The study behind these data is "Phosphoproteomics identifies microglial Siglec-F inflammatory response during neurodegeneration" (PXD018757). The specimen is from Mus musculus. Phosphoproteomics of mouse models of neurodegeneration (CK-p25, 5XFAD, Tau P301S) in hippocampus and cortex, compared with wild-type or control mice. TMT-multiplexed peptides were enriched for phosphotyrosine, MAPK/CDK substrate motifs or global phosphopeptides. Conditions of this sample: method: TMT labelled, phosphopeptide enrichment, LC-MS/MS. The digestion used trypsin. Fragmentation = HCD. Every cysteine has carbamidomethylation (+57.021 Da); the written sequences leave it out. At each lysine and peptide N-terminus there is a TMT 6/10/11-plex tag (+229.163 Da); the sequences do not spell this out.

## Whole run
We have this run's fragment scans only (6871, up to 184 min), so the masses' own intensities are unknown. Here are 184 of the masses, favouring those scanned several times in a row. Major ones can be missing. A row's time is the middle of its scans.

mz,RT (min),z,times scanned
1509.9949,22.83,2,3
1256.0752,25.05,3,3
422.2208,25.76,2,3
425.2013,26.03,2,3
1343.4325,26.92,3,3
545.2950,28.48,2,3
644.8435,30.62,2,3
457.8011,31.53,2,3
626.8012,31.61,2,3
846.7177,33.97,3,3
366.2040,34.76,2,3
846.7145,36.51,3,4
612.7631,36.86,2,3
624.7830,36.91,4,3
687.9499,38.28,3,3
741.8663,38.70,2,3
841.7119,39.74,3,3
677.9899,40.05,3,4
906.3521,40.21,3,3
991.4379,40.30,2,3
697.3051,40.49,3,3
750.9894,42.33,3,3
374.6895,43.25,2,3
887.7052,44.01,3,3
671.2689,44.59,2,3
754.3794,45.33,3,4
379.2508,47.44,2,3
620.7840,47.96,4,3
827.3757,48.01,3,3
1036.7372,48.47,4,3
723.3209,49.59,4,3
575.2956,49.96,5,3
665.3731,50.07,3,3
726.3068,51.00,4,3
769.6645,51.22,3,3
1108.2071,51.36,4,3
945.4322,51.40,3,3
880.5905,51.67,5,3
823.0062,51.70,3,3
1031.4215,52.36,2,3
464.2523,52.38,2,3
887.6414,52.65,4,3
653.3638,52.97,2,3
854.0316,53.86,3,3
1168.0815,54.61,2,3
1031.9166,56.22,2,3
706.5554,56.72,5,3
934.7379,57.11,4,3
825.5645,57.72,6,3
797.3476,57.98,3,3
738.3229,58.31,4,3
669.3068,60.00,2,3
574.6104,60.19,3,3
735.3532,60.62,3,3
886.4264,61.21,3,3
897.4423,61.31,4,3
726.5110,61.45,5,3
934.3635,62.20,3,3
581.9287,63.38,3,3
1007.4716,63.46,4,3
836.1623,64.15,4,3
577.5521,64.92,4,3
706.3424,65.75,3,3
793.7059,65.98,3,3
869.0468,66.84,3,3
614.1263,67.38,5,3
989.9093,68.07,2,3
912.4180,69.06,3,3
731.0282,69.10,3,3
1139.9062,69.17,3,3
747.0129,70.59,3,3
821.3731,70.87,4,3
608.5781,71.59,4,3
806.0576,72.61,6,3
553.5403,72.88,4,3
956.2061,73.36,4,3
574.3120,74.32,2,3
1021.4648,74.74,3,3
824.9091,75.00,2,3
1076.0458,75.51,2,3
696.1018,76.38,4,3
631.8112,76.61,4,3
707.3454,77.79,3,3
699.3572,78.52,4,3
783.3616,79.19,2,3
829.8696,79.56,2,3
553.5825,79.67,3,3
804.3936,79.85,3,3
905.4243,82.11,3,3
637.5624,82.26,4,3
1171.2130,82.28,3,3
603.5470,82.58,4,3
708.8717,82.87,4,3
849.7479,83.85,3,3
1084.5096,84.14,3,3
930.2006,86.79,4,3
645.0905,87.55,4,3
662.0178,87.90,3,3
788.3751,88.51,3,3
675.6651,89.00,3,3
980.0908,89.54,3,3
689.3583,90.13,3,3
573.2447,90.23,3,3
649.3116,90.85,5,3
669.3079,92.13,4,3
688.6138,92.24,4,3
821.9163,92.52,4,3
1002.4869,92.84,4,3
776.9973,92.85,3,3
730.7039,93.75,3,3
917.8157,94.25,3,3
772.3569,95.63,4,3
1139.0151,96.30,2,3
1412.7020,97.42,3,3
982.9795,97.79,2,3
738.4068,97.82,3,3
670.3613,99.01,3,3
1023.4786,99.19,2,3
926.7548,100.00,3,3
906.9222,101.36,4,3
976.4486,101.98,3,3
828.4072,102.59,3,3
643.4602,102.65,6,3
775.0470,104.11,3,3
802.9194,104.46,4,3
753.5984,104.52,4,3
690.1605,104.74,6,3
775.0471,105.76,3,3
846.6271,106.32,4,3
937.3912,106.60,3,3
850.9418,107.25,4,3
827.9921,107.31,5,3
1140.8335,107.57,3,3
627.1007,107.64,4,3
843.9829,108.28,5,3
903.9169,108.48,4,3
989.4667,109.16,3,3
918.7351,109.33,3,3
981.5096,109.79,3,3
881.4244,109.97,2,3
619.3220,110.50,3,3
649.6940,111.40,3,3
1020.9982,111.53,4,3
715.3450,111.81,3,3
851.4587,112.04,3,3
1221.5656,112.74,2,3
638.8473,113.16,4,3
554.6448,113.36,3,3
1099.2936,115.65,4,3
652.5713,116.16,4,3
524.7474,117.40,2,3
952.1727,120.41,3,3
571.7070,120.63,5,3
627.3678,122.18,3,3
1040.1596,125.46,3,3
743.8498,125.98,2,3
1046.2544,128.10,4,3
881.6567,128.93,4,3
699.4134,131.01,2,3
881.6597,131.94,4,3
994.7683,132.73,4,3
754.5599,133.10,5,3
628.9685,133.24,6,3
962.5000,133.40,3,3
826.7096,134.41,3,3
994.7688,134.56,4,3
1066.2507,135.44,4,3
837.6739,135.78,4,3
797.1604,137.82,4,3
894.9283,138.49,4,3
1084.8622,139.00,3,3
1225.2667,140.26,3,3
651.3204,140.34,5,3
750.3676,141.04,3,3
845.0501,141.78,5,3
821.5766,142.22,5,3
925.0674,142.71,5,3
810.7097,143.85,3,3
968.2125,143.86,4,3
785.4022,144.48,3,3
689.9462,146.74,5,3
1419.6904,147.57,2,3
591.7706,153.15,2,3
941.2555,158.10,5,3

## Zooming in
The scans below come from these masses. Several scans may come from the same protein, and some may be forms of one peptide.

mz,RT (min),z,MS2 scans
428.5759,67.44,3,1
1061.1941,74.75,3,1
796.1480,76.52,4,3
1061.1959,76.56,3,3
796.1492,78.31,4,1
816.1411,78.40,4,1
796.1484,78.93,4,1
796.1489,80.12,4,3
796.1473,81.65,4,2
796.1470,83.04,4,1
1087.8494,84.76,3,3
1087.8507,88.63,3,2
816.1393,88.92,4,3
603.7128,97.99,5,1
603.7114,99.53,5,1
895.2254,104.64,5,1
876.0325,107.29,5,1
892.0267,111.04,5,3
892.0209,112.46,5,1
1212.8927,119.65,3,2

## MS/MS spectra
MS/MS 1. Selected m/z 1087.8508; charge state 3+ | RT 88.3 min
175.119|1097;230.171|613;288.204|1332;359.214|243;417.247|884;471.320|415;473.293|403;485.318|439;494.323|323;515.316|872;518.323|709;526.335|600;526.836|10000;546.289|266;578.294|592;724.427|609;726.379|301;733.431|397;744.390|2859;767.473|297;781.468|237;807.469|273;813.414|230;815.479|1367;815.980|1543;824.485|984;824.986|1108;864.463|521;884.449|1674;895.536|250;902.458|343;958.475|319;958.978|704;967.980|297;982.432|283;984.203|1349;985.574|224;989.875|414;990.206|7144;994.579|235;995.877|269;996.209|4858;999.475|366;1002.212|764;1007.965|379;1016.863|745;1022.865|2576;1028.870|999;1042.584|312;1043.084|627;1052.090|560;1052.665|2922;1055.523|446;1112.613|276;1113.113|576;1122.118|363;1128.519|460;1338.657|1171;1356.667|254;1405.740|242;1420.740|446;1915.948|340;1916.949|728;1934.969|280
Putative IDs:
#1 ERPKT(ph)PPSNLS(ph)PIEDAS(ph)PTEELR - 0.98
Source protein: Protein piccolo (Pclo, Q9QYX7)
Matched peaks:
175.119: y1
230.171: cleaved tag
288.204: y2
359.214: b1
417.247: y3
485.318: b4^2+
515.316: b2
526.836: b5-98^2+
546.289: y4
724.427: b9-98^2+
726.379: y6-18
744.390: y6
813.414: y7-98
864.463: b11-98^2+
884.449: y8-98
982.432: y8
999.475: y9-98
1052.665: b5-98
1128.519: y10-98
1338.657: y12-98

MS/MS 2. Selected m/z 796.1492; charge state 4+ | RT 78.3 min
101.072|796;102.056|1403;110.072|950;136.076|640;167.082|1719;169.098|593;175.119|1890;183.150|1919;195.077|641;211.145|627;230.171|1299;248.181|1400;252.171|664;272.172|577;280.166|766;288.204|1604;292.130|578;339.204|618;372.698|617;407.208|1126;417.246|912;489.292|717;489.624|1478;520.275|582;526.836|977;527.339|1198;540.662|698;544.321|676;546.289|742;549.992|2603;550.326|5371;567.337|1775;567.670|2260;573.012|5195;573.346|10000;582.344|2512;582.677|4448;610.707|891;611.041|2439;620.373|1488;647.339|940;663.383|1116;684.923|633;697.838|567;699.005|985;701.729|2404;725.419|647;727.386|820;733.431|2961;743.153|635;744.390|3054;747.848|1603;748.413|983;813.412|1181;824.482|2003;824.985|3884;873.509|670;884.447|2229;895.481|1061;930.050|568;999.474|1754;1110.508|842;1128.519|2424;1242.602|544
Against scan 1, the neutral mass is about 79.96 Da lighter. Recurring here: scan 1's y1, y2, y3, y4 and y6.
Putative IDs:
#1 ERPKTPPSNLS(ph)PIEDAS(ph)PTEELR - 0.80
#2 ERPKT(ph)PPSNLSPIEDAS(ph)PTEELR - 0.15
The doubt is over which residue is modified.
Source protein: Protein piccolo (Pclo, Q9QYX7)
Matched peaks, taking the likeliest candidate:
102.056: E immonium
175.119: y1
230.171: cleaved tag
288.204: y2
372.698: y6^2+
407.208: y7-98^2+
417.246: y3
489.292: b9^3+
526.836: b5-18^2+
527.339: b5-18^2+ isotope
546.289: y4
647.339: y5
733.431: b9^2+
744.390: y6
824.482: b11-98^2+
824.985: b11-98^2+ isotope
884.447: y8-98
999.474: y9-98
1128.519: y10-98

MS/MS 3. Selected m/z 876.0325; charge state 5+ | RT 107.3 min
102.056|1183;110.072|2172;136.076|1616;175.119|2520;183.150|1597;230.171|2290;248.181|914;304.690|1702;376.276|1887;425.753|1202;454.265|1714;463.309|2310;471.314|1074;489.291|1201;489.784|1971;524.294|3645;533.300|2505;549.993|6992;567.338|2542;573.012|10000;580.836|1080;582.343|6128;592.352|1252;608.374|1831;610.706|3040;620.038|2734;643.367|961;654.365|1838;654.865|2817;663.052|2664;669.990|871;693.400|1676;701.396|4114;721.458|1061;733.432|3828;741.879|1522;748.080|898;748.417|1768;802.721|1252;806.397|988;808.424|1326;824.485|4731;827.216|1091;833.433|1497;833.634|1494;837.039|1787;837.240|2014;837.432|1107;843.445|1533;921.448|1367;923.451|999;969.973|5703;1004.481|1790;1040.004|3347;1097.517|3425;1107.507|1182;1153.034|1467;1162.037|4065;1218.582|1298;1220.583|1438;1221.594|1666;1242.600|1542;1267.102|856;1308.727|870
Putative IDs:
#1 ERPKTPPSNLS(ph)PIEDAS(ph)PTEELRQAAEMEELHR - 0.80
#2 ERPKT(ph)PPSNLSPIEDAS(ph)PTEELRQAAEMEELHR - 0.05
The doubt is over which residue is modified.
Source protein: Protein piccolo (Pclo, Q9QYX7)
Matched peaks, taking the likeliest candidate:
102.056: E immonium
110.072: H immonium
175.119: y1
230.171: cleaved tag
489.291: b9^3+
733.432: b9^2+
741.879: y12^2+
806.397: y13^2+
824.485: b11-98^2+
921.448: y15^2+
969.973: y16^2+
1004.481: y17-98^2+
1040.004: y18-98^2+
1097.517: y19-98^2+
1162.037: y20-98^2+
1218.582: y21-98^2+
1267.102: y22-98^2+

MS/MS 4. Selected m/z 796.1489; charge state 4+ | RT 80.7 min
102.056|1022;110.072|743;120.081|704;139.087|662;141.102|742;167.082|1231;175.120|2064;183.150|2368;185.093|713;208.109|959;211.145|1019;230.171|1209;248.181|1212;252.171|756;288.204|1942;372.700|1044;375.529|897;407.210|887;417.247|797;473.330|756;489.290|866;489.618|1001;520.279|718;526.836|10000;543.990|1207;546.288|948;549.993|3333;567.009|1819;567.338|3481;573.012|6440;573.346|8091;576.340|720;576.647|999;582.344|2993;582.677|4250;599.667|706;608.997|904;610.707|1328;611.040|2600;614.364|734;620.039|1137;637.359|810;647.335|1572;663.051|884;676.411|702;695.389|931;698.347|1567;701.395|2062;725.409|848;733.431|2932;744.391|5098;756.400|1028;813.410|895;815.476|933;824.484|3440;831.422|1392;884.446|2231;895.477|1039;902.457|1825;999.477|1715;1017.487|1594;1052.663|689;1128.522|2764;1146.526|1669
Putative IDs:
#1 ERPKTPPSNLS(ph)PIEDAS(ph)PTEELR - 0.45
#2 ERPKT(ph)PPSNLS(ph)PIEDASPTEELR - 0.40
#3 ERPKT(ph)PPS(ph)NLSPIEDASPTEELR - 0.05
The doubt is over which residue is modified.
Source protein: Protein piccolo (Pclo, Q9QYX7)
Matched peaks, taking the likeliest candidate:
102.056: E immonium
175.120: y1
230.171: cleaved tag
288.204: y2
372.700: y6^2+
407.210: y7-98^2+
417.247: y3
489.290: b9^3+
526.836: b5-18^2+
546.288: y4
647.335: y5
676.411: b8^2+
733.431: b9^2+
744.391: y6
824.484: b11-98^2+
884.446: y8-98
999.477: y9-98
1052.663: b5-18
1128.522: y10-98

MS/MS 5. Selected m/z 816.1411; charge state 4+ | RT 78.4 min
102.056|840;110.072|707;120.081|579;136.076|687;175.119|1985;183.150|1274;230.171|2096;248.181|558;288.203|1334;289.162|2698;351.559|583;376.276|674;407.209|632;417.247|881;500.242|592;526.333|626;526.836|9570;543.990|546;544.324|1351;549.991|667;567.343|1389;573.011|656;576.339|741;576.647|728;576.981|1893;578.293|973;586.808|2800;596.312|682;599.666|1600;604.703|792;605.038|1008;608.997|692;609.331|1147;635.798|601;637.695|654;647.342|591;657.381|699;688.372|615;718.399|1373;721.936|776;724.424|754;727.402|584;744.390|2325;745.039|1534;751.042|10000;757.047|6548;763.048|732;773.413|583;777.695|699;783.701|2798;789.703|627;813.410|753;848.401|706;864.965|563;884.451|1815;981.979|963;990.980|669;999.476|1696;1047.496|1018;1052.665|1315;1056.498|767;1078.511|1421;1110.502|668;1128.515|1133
The same neutral mass as scan 1, in a different charge state, but 10 min earlier. The peaks in common include scan 1's y1, y2, y3 and y6.
Putative IDs:
#1 ERPKT(ph)PPSNLS(ph)PIEDAS(ph)PTEELR - 0.95
Source protein: Protein piccolo (Pclo, Q9QYX7)
Matched peaks:
102.056: E immonium
175.119: y1
230.171: cleaved tag
288.203: y2
407.209: y7-98^2+
417.247: y3
500.242: y9-98^2+
526.836: b5-98^2+
647.342: y5
724.424: b9-98^2+
744.390: y6
773.413: b9^2+
813.410: y7-98
884.451: y8-98
999.476: y9-98
1052.665: b5-98
1128.515: y10-98

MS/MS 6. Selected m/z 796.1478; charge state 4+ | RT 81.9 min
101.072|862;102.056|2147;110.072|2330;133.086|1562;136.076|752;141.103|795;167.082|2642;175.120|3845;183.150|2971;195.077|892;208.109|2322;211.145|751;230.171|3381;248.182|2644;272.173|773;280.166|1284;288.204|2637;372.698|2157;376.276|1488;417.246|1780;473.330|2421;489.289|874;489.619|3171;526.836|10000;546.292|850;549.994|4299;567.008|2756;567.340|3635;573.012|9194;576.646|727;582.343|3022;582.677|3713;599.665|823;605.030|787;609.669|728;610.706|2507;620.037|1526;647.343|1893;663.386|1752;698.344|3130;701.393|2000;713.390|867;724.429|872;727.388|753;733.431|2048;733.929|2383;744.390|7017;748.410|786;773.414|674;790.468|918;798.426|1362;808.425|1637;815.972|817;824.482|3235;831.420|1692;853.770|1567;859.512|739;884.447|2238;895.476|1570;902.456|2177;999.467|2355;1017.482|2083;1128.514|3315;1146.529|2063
Compared with scan 1, the neutral mass is about 79.97 Da lighter. The peaks in common include scan 1's y1, y2, y3, y4 and y6. Shifted by that mass: that scan's y8 to 902.456.
Putative IDs:
#1 ERPKT(ph)PPSNLS(ph)PIEDASPTEELR - 0.95
Source protein: Protein piccolo (Pclo, Q9QYX7)
Matched peaks:
102.056: E immonium
175.120: y1
230.171: cleaved tag
288.204: y2
372.698: y6^2+
417.246: y3
526.836: b5-98^2+
546.292: y4
647.343: y5
724.429: b9-98^2+
744.390: y6
773.414: b9^2+
831.420: y7
884.447: y8-18
902.456: y8
999.467: y9-18
1017.482: y9
1128.514: y10-18
1146.529: y10

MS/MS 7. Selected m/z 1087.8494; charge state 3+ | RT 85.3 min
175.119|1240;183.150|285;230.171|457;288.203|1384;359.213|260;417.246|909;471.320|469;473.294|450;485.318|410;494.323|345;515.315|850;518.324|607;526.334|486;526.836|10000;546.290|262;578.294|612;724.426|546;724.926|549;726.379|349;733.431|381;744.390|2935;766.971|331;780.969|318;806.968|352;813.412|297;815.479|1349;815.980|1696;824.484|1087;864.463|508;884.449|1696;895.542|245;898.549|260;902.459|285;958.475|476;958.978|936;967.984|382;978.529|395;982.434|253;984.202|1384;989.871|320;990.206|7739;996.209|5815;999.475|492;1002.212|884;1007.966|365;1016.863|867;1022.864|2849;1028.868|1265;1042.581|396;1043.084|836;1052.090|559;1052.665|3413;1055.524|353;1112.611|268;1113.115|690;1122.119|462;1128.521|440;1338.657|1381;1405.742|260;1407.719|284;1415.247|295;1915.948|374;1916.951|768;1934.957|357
Same precursor as scan 1, but 3 min earlier. Recurring here: scan 1's b2, b4^2+, y1, y2, y3, y4, y6 and y8.
Putative IDs:
#1 ERPKT(ph)PPSNLS(ph)PIEDAS(ph)PTEELR - 0.98
Source protein: Protein piccolo (Pclo, Q9QYX7)
Matched peaks:
175.119: y1
230.171: cleaved tag
288.203: y2
359.213: b1
417.246: y3
485.318: b4^2+
515.315: b2
526.836: b5-98^2+
546.290: y4
724.426: b9-98^2+
724.926: b9-98^2+ isotope
726.379: y6-18
744.390: y6
780.969: b10-98^2+
813.412: y7-98
864.463: b11-98^2+
884.449: y8-98
982.434: y8
999.475: y9-98
1052.665: b5-98
1128.521: y10-98
1338.657: y12-98

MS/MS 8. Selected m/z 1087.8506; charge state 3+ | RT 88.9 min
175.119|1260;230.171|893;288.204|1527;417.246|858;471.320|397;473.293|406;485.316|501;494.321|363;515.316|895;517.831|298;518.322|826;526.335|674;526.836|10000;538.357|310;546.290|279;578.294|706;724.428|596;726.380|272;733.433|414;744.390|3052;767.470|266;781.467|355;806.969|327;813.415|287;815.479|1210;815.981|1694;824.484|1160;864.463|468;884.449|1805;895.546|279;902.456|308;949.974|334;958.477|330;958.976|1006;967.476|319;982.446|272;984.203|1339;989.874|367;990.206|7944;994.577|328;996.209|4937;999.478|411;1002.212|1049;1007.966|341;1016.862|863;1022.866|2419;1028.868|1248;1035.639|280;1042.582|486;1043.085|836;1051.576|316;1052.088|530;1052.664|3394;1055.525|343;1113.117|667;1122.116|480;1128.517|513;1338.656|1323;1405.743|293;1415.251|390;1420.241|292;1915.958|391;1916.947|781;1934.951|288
The same precursor as scan 1. Recurring here: scan 1's b2, b4^2+, y1, y2, y3, y4 and y6.
Putative IDs:
#1 ERPKT(ph)PPSNLS(ph)PIEDAS(ph)PTEELR - 0.98
Source protein: Protein piccolo (Pclo, Q9QYX7)
Matched peaks:
175.119: y1
230.171: cleaved tag
288.204: y2
417.246: y3
485.316: b4^2+
515.316: b2
526.836: b5-98^2+
546.290: y4
724.428: b9-98^2+
726.380: y6-18
744.390: y6
813.415: y7-98
864.463: b11-98^2+
884.449: y8-98
999.478: y9-98
1052.664: b5-98
1128.517: y10-98
1338.656: y12-98

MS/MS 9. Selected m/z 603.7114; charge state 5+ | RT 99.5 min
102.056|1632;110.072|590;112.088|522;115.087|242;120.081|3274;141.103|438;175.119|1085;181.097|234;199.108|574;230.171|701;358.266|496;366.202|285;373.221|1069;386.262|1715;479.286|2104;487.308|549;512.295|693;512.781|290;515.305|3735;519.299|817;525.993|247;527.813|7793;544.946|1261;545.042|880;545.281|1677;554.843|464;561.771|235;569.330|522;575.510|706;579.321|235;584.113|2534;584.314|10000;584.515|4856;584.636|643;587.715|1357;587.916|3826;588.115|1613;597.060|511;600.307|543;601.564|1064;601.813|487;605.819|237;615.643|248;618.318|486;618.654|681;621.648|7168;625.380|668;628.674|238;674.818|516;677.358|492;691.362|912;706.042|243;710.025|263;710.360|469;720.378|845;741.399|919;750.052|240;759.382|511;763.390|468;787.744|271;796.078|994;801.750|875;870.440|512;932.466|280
Putative IDs:
#1 GVEPEEFDRTSRFT(ph)PPAFIRPTR - 0.80
Source protein: PHD finger protein 24 (Phf24, Q80TL4), if the peptide is right
Matched peaks:
102.056: E immonium
112.088: R-17 immonium
120.081: F immonium
175.119: y1
230.171: cleaved tag
358.266: a2
373.221: y3
386.262: b2
479.286: y8^2+
487.308: a3
512.295: y4-17
515.305: b3
519.299: y9-17^2+
527.813: y9^2+
544.946: b12^3+
545.281: b12^3+ isotope
569.330: y10-98^2+
584.113: parent-98^5+
600.307: parent-17^5+
618.318: y10^2+
625.380: y5-17
741.399: b5
870.440: b6

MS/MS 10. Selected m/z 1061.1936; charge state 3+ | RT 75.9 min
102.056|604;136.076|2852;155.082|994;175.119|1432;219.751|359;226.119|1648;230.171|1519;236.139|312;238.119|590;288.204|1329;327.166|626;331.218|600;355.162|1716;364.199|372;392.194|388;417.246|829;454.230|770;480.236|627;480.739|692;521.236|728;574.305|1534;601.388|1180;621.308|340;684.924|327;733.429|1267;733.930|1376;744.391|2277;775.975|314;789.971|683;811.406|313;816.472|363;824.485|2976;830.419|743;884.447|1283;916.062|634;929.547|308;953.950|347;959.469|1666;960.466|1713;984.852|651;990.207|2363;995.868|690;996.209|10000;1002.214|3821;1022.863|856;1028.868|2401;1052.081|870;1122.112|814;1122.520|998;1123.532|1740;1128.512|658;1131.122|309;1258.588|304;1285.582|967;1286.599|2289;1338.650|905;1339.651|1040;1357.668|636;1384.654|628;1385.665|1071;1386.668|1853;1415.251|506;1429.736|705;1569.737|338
The same neutral mass as scan 6, at another charge, but 6 min earlier. A modification may sit on another residue here, which would move the fragments between the two sites. The peaks in common include scan 6's y1, y2, y3 and y6.
Putative IDs:
#1 ERPKTPPSNLS(ph)PIEDAS(ph)PTEELR - 0.98
Source protein: Protein piccolo (Pclo, Q9QYX7)
Matched peaks:
102.056: E immonium
175.119: y1
230.171: cleaved tag
288.204: y2
331.218: a1
417.246: y3
621.308: y11-98^2+
733.429: b9^2+
733.930: b9^2+ isotope
744.391: y6
789.971: b10^2+
824.485: b11-98^2+
884.447: y8-98
929.547: b13-98^2+
1128.512: y10-98
1338.650: y12-98
1339.651: y12-98 isotope

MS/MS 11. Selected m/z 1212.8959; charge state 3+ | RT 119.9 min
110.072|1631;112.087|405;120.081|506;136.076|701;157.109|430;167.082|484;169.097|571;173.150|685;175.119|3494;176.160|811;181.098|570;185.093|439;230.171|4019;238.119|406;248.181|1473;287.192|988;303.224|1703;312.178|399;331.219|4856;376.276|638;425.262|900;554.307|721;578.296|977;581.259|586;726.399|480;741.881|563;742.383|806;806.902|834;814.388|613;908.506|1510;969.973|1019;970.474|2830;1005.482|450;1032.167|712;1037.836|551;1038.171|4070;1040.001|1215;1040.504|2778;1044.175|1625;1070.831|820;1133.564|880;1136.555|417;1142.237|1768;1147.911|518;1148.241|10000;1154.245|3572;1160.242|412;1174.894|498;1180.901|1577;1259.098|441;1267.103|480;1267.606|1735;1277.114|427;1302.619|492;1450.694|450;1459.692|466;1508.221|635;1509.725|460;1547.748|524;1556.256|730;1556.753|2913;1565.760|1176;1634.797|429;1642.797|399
Putative IDs:
#1 TPPSNLS(ph)PIEDAS(ph)PTEELRQAAEMEELHR - 0.85
Source protein: Protein piccolo (Pclo, Q9QYX7) (or a close relative)
Matched peaks:
110.072: H immonium
112.087: R-17 immonium
157.109: y1-18
175.119: y1
230.171: cleaved tag
303.224: a1
312.178: y2
331.219: b1
425.262: y3
554.307: y4
726.399: b5
741.881: y12^2+
742.383: y12^2+ isotope
814.388: y6
908.506: b7-98
969.973: y16^2+
1040.001: y18-98^2+
1040.504: y18-98^2+ isotope
1267.103: y22-98^2+

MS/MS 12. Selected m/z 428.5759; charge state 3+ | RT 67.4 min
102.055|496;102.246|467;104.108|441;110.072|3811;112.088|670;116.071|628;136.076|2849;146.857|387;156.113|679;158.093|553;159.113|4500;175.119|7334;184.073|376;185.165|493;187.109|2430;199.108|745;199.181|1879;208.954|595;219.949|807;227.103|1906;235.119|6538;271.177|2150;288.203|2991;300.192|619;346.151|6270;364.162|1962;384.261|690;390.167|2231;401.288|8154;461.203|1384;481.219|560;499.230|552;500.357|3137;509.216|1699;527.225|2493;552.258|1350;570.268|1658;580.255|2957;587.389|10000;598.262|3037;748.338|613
Putative IDs:
#1 T(ph)TSQRLLR - 0.55
#2 TT(ph)SQRLLR - 0.20
#3 TTS(ph)QRLLR - 0.15
The doubt is over which residue is modified.
Source protein: TOG array regulator of axonemal microtubules protein 2 (Togaram2, Q3TYG6)
Matched peaks, taking the likeliest candidate:
112.088: R-17 immonium
158.093: y1-17
175.119: y1
271.177: y2-17
288.203: y2
384.261: y3-17
401.288: y3

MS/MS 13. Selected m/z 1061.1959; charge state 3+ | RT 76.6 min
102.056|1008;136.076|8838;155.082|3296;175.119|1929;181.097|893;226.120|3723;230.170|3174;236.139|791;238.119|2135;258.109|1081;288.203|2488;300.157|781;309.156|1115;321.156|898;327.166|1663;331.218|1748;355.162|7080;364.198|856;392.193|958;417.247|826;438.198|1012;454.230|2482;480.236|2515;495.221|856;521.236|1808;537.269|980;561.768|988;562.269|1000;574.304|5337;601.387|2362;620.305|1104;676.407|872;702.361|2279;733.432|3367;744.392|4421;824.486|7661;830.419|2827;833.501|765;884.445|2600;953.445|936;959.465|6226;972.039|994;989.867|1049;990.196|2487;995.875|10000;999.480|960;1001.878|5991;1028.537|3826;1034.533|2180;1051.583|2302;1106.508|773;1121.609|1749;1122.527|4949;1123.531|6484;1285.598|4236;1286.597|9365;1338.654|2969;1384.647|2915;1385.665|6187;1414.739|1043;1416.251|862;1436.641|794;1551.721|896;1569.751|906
The same neutral mass as scan 6, in a different charge state, but 5 min earlier. A modification may sit on another residue here, which would move the fragments between the two sites. Shared peaks include that scan's y1, y2, y3 and y6.
Putative IDs:
#1 ERPKTPPSNLS(ph)PIEDAS(ph)PTEELR - 0.90
Source protein: Protein piccolo (Pclo, Q9QYX7)
Matched peaks:
102.056: E immonium
175.119: y1
230.170: cleaved tag
288.203: y2
331.218: a1
417.247: y3
676.407: b8^2+
733.432: b9^2+
744.392: y6
824.486: b11-98^2+
884.445: y8-98
999.480: y9-98
1028.537: parent-98^3+
1051.583: b15-98^2+
1285.598: y20^2+
1338.654: y12-98
1436.641: y12

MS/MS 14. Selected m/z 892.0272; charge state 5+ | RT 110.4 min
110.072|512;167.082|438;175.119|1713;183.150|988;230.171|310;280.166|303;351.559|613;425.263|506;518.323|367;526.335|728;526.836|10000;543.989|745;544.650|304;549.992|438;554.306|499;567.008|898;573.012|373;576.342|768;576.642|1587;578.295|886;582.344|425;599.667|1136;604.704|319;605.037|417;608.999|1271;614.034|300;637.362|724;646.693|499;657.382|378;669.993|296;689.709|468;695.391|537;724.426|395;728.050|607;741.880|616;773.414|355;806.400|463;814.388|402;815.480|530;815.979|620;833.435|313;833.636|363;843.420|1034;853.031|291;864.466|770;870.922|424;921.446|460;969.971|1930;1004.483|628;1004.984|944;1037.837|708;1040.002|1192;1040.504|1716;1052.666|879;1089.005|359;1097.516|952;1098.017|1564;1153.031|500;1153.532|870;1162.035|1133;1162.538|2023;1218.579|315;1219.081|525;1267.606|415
Compared with scan 11, this peptide measures about 819.43 Da heavier. Recurring here: that scan's y1, y3, y4, y6, y12^2+ and y16^2+.
Putative IDs:
#1 ERPKT(ph)PPSNLS(ph)PIEDAS(ph)PTEELRQAAEMEELHR - 0.90
Source protein: Protein piccolo (Pclo, Q9QYX7)
Matched peaks:
110.072: H immonium
175.119: y1
230.171: cleaved tag
425.263: y3
526.836: b5-98^2+
554.306: y4
724.426: b9-98^2+
741.880: y12^2+
773.414: b9^2+
806.400: y13^2+
814.388: y6
864.466: b11-98^2+
870.922: y14^2+
921.446: y15^2+
969.971: y16^2+
1004.483: y17-98^2+
1004.984: y17-98^2+ isotope
1040.002: y18-98^2+
1040.504: y18-98^2+ isotope
1052.666: b5-98
1097.516: y19-98^2+
1098.017: y19-98^2+ isotope
1162.035: y20-98^2+
1162.538: y20-98^2+ isotope
1218.579: y21-98^2+
1219.081: y21-98^2+ isotope

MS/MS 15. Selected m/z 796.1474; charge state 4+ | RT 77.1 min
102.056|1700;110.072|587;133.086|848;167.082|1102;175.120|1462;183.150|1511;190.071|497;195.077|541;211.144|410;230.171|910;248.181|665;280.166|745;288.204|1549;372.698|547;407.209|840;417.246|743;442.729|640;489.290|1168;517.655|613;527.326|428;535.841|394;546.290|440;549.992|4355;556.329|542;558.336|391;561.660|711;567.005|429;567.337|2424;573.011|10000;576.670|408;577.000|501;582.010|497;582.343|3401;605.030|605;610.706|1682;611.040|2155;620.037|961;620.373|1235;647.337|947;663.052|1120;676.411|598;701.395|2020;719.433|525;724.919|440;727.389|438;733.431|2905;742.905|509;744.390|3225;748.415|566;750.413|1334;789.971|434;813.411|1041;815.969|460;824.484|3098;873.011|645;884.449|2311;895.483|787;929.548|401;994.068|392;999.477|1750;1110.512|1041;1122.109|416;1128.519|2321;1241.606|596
Same neutral mass as scan 10, at another charge. Shared peaks include scan 10's b9^2+, b10^2+, y1, y2, y3 and y6.
Putative IDs:
#1 ERPKTPPSNLS(ph)PIEDAS(ph)PTEELR - 0.99
Source protein: Protein piccolo (Pclo, Q9QYX7)
Matched peaks:
102.056: E immonium
175.120: y1
230.171: cleaved tag
288.204: y2
372.698: y6^2+
407.209: y7-98^2+
417.246: y3
442.729: y8-98^2+
489.290: b9^3+
527.326: b5-17^2+
535.841: b5^2+
546.290: y4
647.337: y5
676.411: b8^2+
724.919: b9-17^2+
733.431: b9^2+
744.390: y6
789.971: b10^2+
824.484: b11-98^2+
873.011: b12-98^2+
884.449: y8-98
929.548: b13-98^2+
994.068: b14-98^2+
999.477: y9-98
1128.519: y10-98
1241.606: y11-98

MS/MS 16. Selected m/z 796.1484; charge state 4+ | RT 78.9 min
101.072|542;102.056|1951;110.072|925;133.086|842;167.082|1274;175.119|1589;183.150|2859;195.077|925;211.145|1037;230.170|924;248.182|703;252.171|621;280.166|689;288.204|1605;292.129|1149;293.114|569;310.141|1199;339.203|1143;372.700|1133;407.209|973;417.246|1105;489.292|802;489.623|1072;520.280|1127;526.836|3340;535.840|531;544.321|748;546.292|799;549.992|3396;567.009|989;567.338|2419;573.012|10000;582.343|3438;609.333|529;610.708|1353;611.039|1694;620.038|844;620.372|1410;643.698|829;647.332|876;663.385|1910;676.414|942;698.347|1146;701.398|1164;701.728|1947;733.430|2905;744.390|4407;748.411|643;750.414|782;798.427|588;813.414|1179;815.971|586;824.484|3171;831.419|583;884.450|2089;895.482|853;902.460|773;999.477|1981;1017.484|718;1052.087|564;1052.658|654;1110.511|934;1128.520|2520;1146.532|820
Same neutral mass as scan 13, at another charge, but 2 min later. The peaks in common include that scan's b8^2+, b9^2+, y1, y2, y3 and y6.
Putative IDs:
#1 ERPKTPPSNLS(ph)PIEDAS(ph)PTEELR - 0.98
Source protein: Protein piccolo (Pclo, Q9QYX7)
Matched peaks:
102.056: E immonium
175.119: y1
230.170: cleaved tag
288.204: y2
372.700: y6^2+
407.209: y7-98^2+
417.246: y3
489.292: b9^3+
489.623: b9^3+ isotope
526.836: b5-18^2+
535.840: b5^2+
546.292: y4
647.332: y5
676.414: b8^2+
733.430: b9^2+
744.390: y6
813.414: y7-98
824.484: b11-98^2+
884.450: y8-98
999.477: y9-98
1052.658: b5-18
1128.520: y10-98

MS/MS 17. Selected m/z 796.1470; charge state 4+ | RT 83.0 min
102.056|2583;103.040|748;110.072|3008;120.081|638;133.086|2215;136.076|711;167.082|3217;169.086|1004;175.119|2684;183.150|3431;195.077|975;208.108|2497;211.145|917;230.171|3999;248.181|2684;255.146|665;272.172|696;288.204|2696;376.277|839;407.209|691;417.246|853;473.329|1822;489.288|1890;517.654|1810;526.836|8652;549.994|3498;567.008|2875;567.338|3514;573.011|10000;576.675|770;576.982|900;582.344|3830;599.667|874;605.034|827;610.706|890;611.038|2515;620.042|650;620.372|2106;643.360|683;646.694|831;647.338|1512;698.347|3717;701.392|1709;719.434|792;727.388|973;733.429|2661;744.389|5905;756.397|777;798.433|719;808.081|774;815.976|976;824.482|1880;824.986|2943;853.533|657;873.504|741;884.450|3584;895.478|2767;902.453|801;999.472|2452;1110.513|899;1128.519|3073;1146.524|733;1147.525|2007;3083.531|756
The same neutral mass as scan 10, in a different charge state, but 7 min later. The peaks in common include that scan's b9^2+, y1, y2, y3 and y6.
Putative IDs:
#1 ERPKTPPSNLS(ph)PIEDAS(ph)PTEELR - 0.60
#2 ERPKT(ph)PPSNLSPIEDAS(ph)PTEELR - 0.35
The doubt is over which residue is modified.
Source protein: Protein piccolo (Pclo, Q9QYX7)
Matched peaks, taking the likeliest candidate:
102.056: E immonium
175.119: y1
230.171: cleaved tag
288.204: y2
407.209: y7-98^2+
417.246: y3
489.288: b9^3+
526.836: b5-18^2+
647.338: y5
733.429: b9^2+
744.389: y6
824.482: b11-98^2+
824.986: b11-98^2+ isotope
884.450: y8-98
999.472: y9-98
1128.519: y10-98

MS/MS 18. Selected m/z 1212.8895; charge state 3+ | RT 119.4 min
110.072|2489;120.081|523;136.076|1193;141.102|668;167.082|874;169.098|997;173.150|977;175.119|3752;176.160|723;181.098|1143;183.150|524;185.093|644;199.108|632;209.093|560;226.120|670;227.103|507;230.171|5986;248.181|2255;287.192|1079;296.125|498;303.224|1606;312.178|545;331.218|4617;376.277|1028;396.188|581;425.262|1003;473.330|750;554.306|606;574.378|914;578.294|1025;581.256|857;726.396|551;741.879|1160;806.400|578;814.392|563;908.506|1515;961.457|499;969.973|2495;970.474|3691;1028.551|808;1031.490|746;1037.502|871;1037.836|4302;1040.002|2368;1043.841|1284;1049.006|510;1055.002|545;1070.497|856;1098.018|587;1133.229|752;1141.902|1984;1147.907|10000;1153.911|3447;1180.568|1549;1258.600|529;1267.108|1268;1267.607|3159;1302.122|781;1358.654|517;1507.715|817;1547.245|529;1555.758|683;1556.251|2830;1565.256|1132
Same precursor as scan 11. Shared peaks include scan 11's b5, y1, y2, y3, y4, y6, y12^2+ and y16^2+.
Putative IDs:
#1 TPPSNLS(ph)PIEDAS(ph)PTEELRQAAEMEELHR - 0.85
Source protein: Protein piccolo (Pclo, Q9QYX7) (or a close relative)
Matched peaks:
110.072: H immonium
175.119: y1
230.171: cleaved tag
303.224: a1
312.178: y2
331.218: b1
396.188: int(PPSN)
425.262: y3
554.306: y4
726.396: b5
741.879: y12^2+
806.400: y13^2+
814.392: y6
908.506: b7-98
961.457: y16-17^2+
969.973: y16^2+
970.474: y16^2+ isotope
1040.002: y18-98^2+
1267.108: y22-98^2+
1267.607: y22-98^2+ isotope

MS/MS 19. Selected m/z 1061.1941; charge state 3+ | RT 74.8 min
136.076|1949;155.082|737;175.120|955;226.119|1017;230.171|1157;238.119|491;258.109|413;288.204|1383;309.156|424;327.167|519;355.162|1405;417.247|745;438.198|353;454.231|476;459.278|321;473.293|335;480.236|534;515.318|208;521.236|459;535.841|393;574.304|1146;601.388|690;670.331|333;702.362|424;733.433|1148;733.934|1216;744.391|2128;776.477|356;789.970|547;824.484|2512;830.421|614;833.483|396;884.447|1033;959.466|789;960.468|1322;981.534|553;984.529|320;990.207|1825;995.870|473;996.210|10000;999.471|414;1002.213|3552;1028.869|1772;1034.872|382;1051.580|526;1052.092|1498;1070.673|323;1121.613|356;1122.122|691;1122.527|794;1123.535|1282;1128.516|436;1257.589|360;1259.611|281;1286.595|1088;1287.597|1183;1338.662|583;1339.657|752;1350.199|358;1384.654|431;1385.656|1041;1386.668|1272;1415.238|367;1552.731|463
Same neutral mass as scan 15, at another charge, but 2 min earlier. Shared peaks include that scan's b5^2+, b9^2+, b10^2+, y1, y2, y3 and y6.
Putative IDs:
#1 ERPKTPPSNLS(ph)PIEDAS(ph)PTEELR - 0.99
Source protein: Protein piccolo (Pclo, Q9QYX7)
Matched peaks:
175.120: y1
230.171: cleaved tag
288.204: y2
417.247: y3
515.318: b2
535.841: b5^2+
733.433: b9^2+
733.934: b9^2+ isotope
744.391: y6
789.970: b10^2+
824.484: b11-98^2+
884.447: y8-98
999.471: y9-98
1051.580: b15-98^2+
1070.673: b5
1128.516: y10-98
1259.611: b18-17^2+
1338.662: y12-98
1339.657: y12-98 isotope

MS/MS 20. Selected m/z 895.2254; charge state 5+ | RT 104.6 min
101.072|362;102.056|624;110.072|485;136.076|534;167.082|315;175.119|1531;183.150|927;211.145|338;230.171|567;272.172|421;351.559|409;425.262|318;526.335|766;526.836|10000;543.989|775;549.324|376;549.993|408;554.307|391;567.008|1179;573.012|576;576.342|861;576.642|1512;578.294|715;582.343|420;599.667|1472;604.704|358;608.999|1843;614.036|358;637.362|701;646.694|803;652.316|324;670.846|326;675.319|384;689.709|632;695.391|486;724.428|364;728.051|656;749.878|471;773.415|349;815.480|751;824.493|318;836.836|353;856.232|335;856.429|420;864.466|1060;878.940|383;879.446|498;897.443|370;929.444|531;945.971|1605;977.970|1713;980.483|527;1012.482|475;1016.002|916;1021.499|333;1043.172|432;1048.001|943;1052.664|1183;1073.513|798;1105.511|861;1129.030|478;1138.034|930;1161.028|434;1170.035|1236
Compared with scan 14, the neutral mass is about 15.99 Da heavier. The peaks in common include scan 14's b9^2+, y1, y3 and y4. Shifted by that mass, divided by the ion's charge: that scan's y12^2+ to 749.878, y15^2+ to 929.444, y16^2+ to 977.970.
Putative IDs:
#1 ERPKT(ph)PPSNLS(ph)PIEDAS(ph)PTEELRQAAEM(ox)EELHR - 0.80
Source protein: Protein piccolo (Pclo, Q9QYX7), if the peptide is right
Matched peaks:
101.072: Q immonium
102.056: E immonium
110.072: H immonium
175.119: y1
183.150: int(PI-28)
211.145: int(PI)
230.171: cleaved tag
425.262: y3
526.836: b5-98^2+
554.307: y4
652.316: y16^3+
724.428: b9-98^2+
749.878: y12^2+
773.415: b9^2+
864.466: b11-98^2+
897.443: y15-64^2+
929.444: y15^2+
945.971: y16-64^2+
977.970: y16^2+
1012.482: y17-98^2+
1048.001: y18-98^2+
1052.664: b5-98
1105.511: y19-98^2+
1170.035: y20-98^2+

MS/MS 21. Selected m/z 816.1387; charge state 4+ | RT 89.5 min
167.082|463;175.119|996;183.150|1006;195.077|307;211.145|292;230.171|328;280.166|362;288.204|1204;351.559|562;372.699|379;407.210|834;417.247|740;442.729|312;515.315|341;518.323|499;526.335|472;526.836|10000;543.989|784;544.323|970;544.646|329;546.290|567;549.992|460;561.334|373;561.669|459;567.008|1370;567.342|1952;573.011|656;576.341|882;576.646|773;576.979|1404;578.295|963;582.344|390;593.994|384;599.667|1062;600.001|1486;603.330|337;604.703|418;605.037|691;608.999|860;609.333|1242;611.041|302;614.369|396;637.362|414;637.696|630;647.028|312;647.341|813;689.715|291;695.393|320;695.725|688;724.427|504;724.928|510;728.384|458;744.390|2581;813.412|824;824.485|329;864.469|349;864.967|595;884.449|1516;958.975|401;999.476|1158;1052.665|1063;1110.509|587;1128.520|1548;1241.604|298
The same neutral mass as scan 7, in a different charge state, but 4 min later. Recurring here: scan 7's b2, y1, y2, y3, y4 and y6.
Putative IDs:
#1 ERPKT(ph)PPSNLS(ph)PIEDAS(ph)PTEELR - 0.98
Source protein: Protein piccolo (Pclo, Q9QYX7)
Matched peaks:
175.119: y1
183.150: int(PI-28)
211.145: int(PI)
230.171: cleaved tag
288.204: y2
372.699: y6^2+
407.210: y7-98^2+
417.247: y3
442.729: y8-98^2+
515.315: b2
526.836: b5-98^2+
546.290: y4
647.341: y5
724.427: b9-98^2+
724.928: b9-98^2+ isotope
744.390: y6
813.412: y7-98
864.469: b11-98^2+
864.967: b11-98^2+ isotope
884.449: y8-98
999.476: y9-98
1052.665: b5-98
1128.520: y10-98
1241.604: y11-98

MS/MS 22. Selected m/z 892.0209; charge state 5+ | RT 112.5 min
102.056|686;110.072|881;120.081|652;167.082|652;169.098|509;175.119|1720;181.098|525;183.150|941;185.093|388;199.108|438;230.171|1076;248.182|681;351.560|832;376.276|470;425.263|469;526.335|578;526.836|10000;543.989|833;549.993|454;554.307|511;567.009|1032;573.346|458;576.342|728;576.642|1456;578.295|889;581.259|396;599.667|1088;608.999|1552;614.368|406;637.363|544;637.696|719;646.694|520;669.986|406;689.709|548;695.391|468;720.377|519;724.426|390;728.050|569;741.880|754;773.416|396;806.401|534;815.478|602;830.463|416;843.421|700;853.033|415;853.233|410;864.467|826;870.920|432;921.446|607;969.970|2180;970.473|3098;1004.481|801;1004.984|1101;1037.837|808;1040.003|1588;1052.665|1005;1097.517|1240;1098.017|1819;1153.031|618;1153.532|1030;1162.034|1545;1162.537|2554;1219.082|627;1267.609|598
Same precursor as scan 14, but 2 min later. Recurring here: scan 14's y1, y3, y4, y12^2+, y13^2+, y14^2+, y15^2+ and y16^2+.
Putative IDs:
#1 ERPKT(ph)PPSNLS(ph)PIEDAS(ph)PTEELRQAAEMEELHR - 0.70
#2 ERPKT(ph)PPS(ph)NLSPIEDAS(ph)PTEELRQAAEMEELHR - 0.15
The doubt is over which residue is modified.
Source protein: Protein piccolo (Pclo, Q9QYX7)
Matched peaks, taking the likeliest candidate:
102.056: E immonium
110.072: H immonium
167.082: int(PS-18)
175.119: y1
181.098: int(PT-18)
185.093: int(PS)
199.108: int(PT)
230.171: cleaved tag
425.263: y3
526.836: b5-98^2+
554.307: y4
724.426: b9-98^2+
741.880: y12^2+
773.416: b9^2+
806.401: y13^2+
864.467: b11-98^2+
870.920: y14^2+
921.446: y15^2+
969.970: y16^2+
970.473: y16^2+ isotope
1004.481: y17-98^2+
1004.984: y17-98^2+ isotope
1040.003: y18-98^2+
1052.665: b5-98
1097.517: y19-98^2+
1098.017: y19-98^2+ isotope
1162.034: y20-98^2+
1162.537: y20-98^2+ isotope

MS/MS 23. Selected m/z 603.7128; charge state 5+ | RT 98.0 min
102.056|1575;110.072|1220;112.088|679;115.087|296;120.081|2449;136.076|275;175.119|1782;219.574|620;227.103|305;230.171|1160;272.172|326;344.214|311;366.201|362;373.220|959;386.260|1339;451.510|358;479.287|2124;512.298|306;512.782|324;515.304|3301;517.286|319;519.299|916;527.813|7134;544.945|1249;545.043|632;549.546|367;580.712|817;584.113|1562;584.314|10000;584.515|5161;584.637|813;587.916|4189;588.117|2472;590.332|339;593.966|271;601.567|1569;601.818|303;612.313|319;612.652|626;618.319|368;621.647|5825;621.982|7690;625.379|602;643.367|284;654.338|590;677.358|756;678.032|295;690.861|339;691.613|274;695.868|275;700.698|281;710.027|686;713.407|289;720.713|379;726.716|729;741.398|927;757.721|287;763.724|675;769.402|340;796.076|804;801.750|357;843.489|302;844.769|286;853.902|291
Putative IDs:
#1 GVEPEEFDRTSRFT(ph)PPAFIRPTR - 0.75
#2 GVEPEEFDRTS(ph)RFTPPAFIRPTR - 0.10
#3 GVEPEEFDRT(ph)SRFTPPAFIRPTR - 0.05
The doubt is over which residue is modified.
Source protein: PHD finger protein 24 (Phf24, Q80TL4)
Matched peaks, taking the likeliest candidate:
102.056: E immonium
112.088: R-17 immonium
120.081: F immonium
175.119: y1
230.171: cleaved tag
373.220: y3
386.260: b2
479.287: y8^2+
512.298: y4-17
515.304: b3
519.299: y9-17^2+
527.813: y9^2+
544.945: b12^3+
584.113: parent-98^5+
593.966: b13^3+
618.319: y10^2+
625.379: y5-17
713.407: a5
741.398: b5
843.489: y7-17

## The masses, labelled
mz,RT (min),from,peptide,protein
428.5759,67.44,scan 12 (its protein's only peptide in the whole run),T(ph)TSQRLLR (site uncertain),Togaram2 (rests on one peptide)
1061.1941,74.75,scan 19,ERPKTPPSNLS(ph)PIEDAS(ph)PTEELR,Pclo
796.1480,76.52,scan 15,ERPKTPPSNLS(ph)PIEDAS(ph)PTEELR,Pclo
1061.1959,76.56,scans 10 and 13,ERPKTPPSNLS(ph)PIEDAS(ph)PTEELR,Pclo
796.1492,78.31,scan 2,ERPKTPPSNLS(ph)PIEDAS(ph)PTEELR (site uncertain),Pclo
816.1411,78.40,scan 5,ERPKT(ph)PPSNLS(ph)PIEDAS(ph)PTEELR,Pclo
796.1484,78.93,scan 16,ERPKTPPSNLS(ph)PIEDAS(ph)PTEELR,Pclo
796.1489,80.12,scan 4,ERPKTPPSNLS(ph)PIEDAS(ph)PTEELR (site uncertain),Pclo
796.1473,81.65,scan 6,ERPKT(ph)PPSNLS(ph)PIEDASPTEELR,Pclo
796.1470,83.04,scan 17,ERPKTPPSNLS(ph)PIEDAS(ph)PTEELR (site uncertain),Pclo
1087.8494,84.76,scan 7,ERPKT(ph)PPSNLS(ph)PIEDAS(ph)PTEELR,Pclo
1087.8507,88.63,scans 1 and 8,ERPKT(ph)PPSNLS(ph)PIEDAS(ph)PTEELR,Pclo
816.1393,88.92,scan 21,ERPKT(ph)PPSNLS(ph)PIEDAS(ph)PTEELR,Pclo
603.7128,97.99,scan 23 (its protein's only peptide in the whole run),GVEPEEFDRTSRFT(ph)PPAFIRPTR (site uncertain),Phf24 (rests on one peptide)
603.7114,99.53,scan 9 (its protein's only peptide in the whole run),GVEPEEFDRTSRFT(ph)PPAFIRPTR (uncertain),"Phf24, if the peptide is right (rests on one peptide)"
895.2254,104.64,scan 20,ERPKT(ph)PPSNLS(ph)PIEDAS(ph)PTEELRQAAEM(ox)EELHR (uncertain),"Pclo, if the peptide is right"
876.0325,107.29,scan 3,ERPKTPPSNLS(ph)PIEDAS(ph)PTEELRQAAEMEELHR (site uncertain),Pclo
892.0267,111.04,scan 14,ERPKT(ph)PPSNLS(ph)PIEDAS(ph)PTEELRQAAEMEELHR,Pclo
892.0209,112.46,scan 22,ERPKT(ph)PPSNLS(ph)PIEDAS(ph)PTEELRQAAEMEELHR (site uncertain),Pclo
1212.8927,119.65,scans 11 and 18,TPPSNLS(ph)PIEDAS(ph)PTEELRQAAEMEELHR,Pclo (or a close relative)

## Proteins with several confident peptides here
- Scans 1, 2, 3, 4, 5, 6, 7, 8, 10, 11, 13, 14, 15, 16, 17, 18, 19, 21 and 22: 3 peptides of Protein piccolo (Pclo, Q9QYX7). These scans cover residues 1756-1788 of its 5068 residues. 1 of the peptides could also come from a close relative. Scan 20 may belong here too.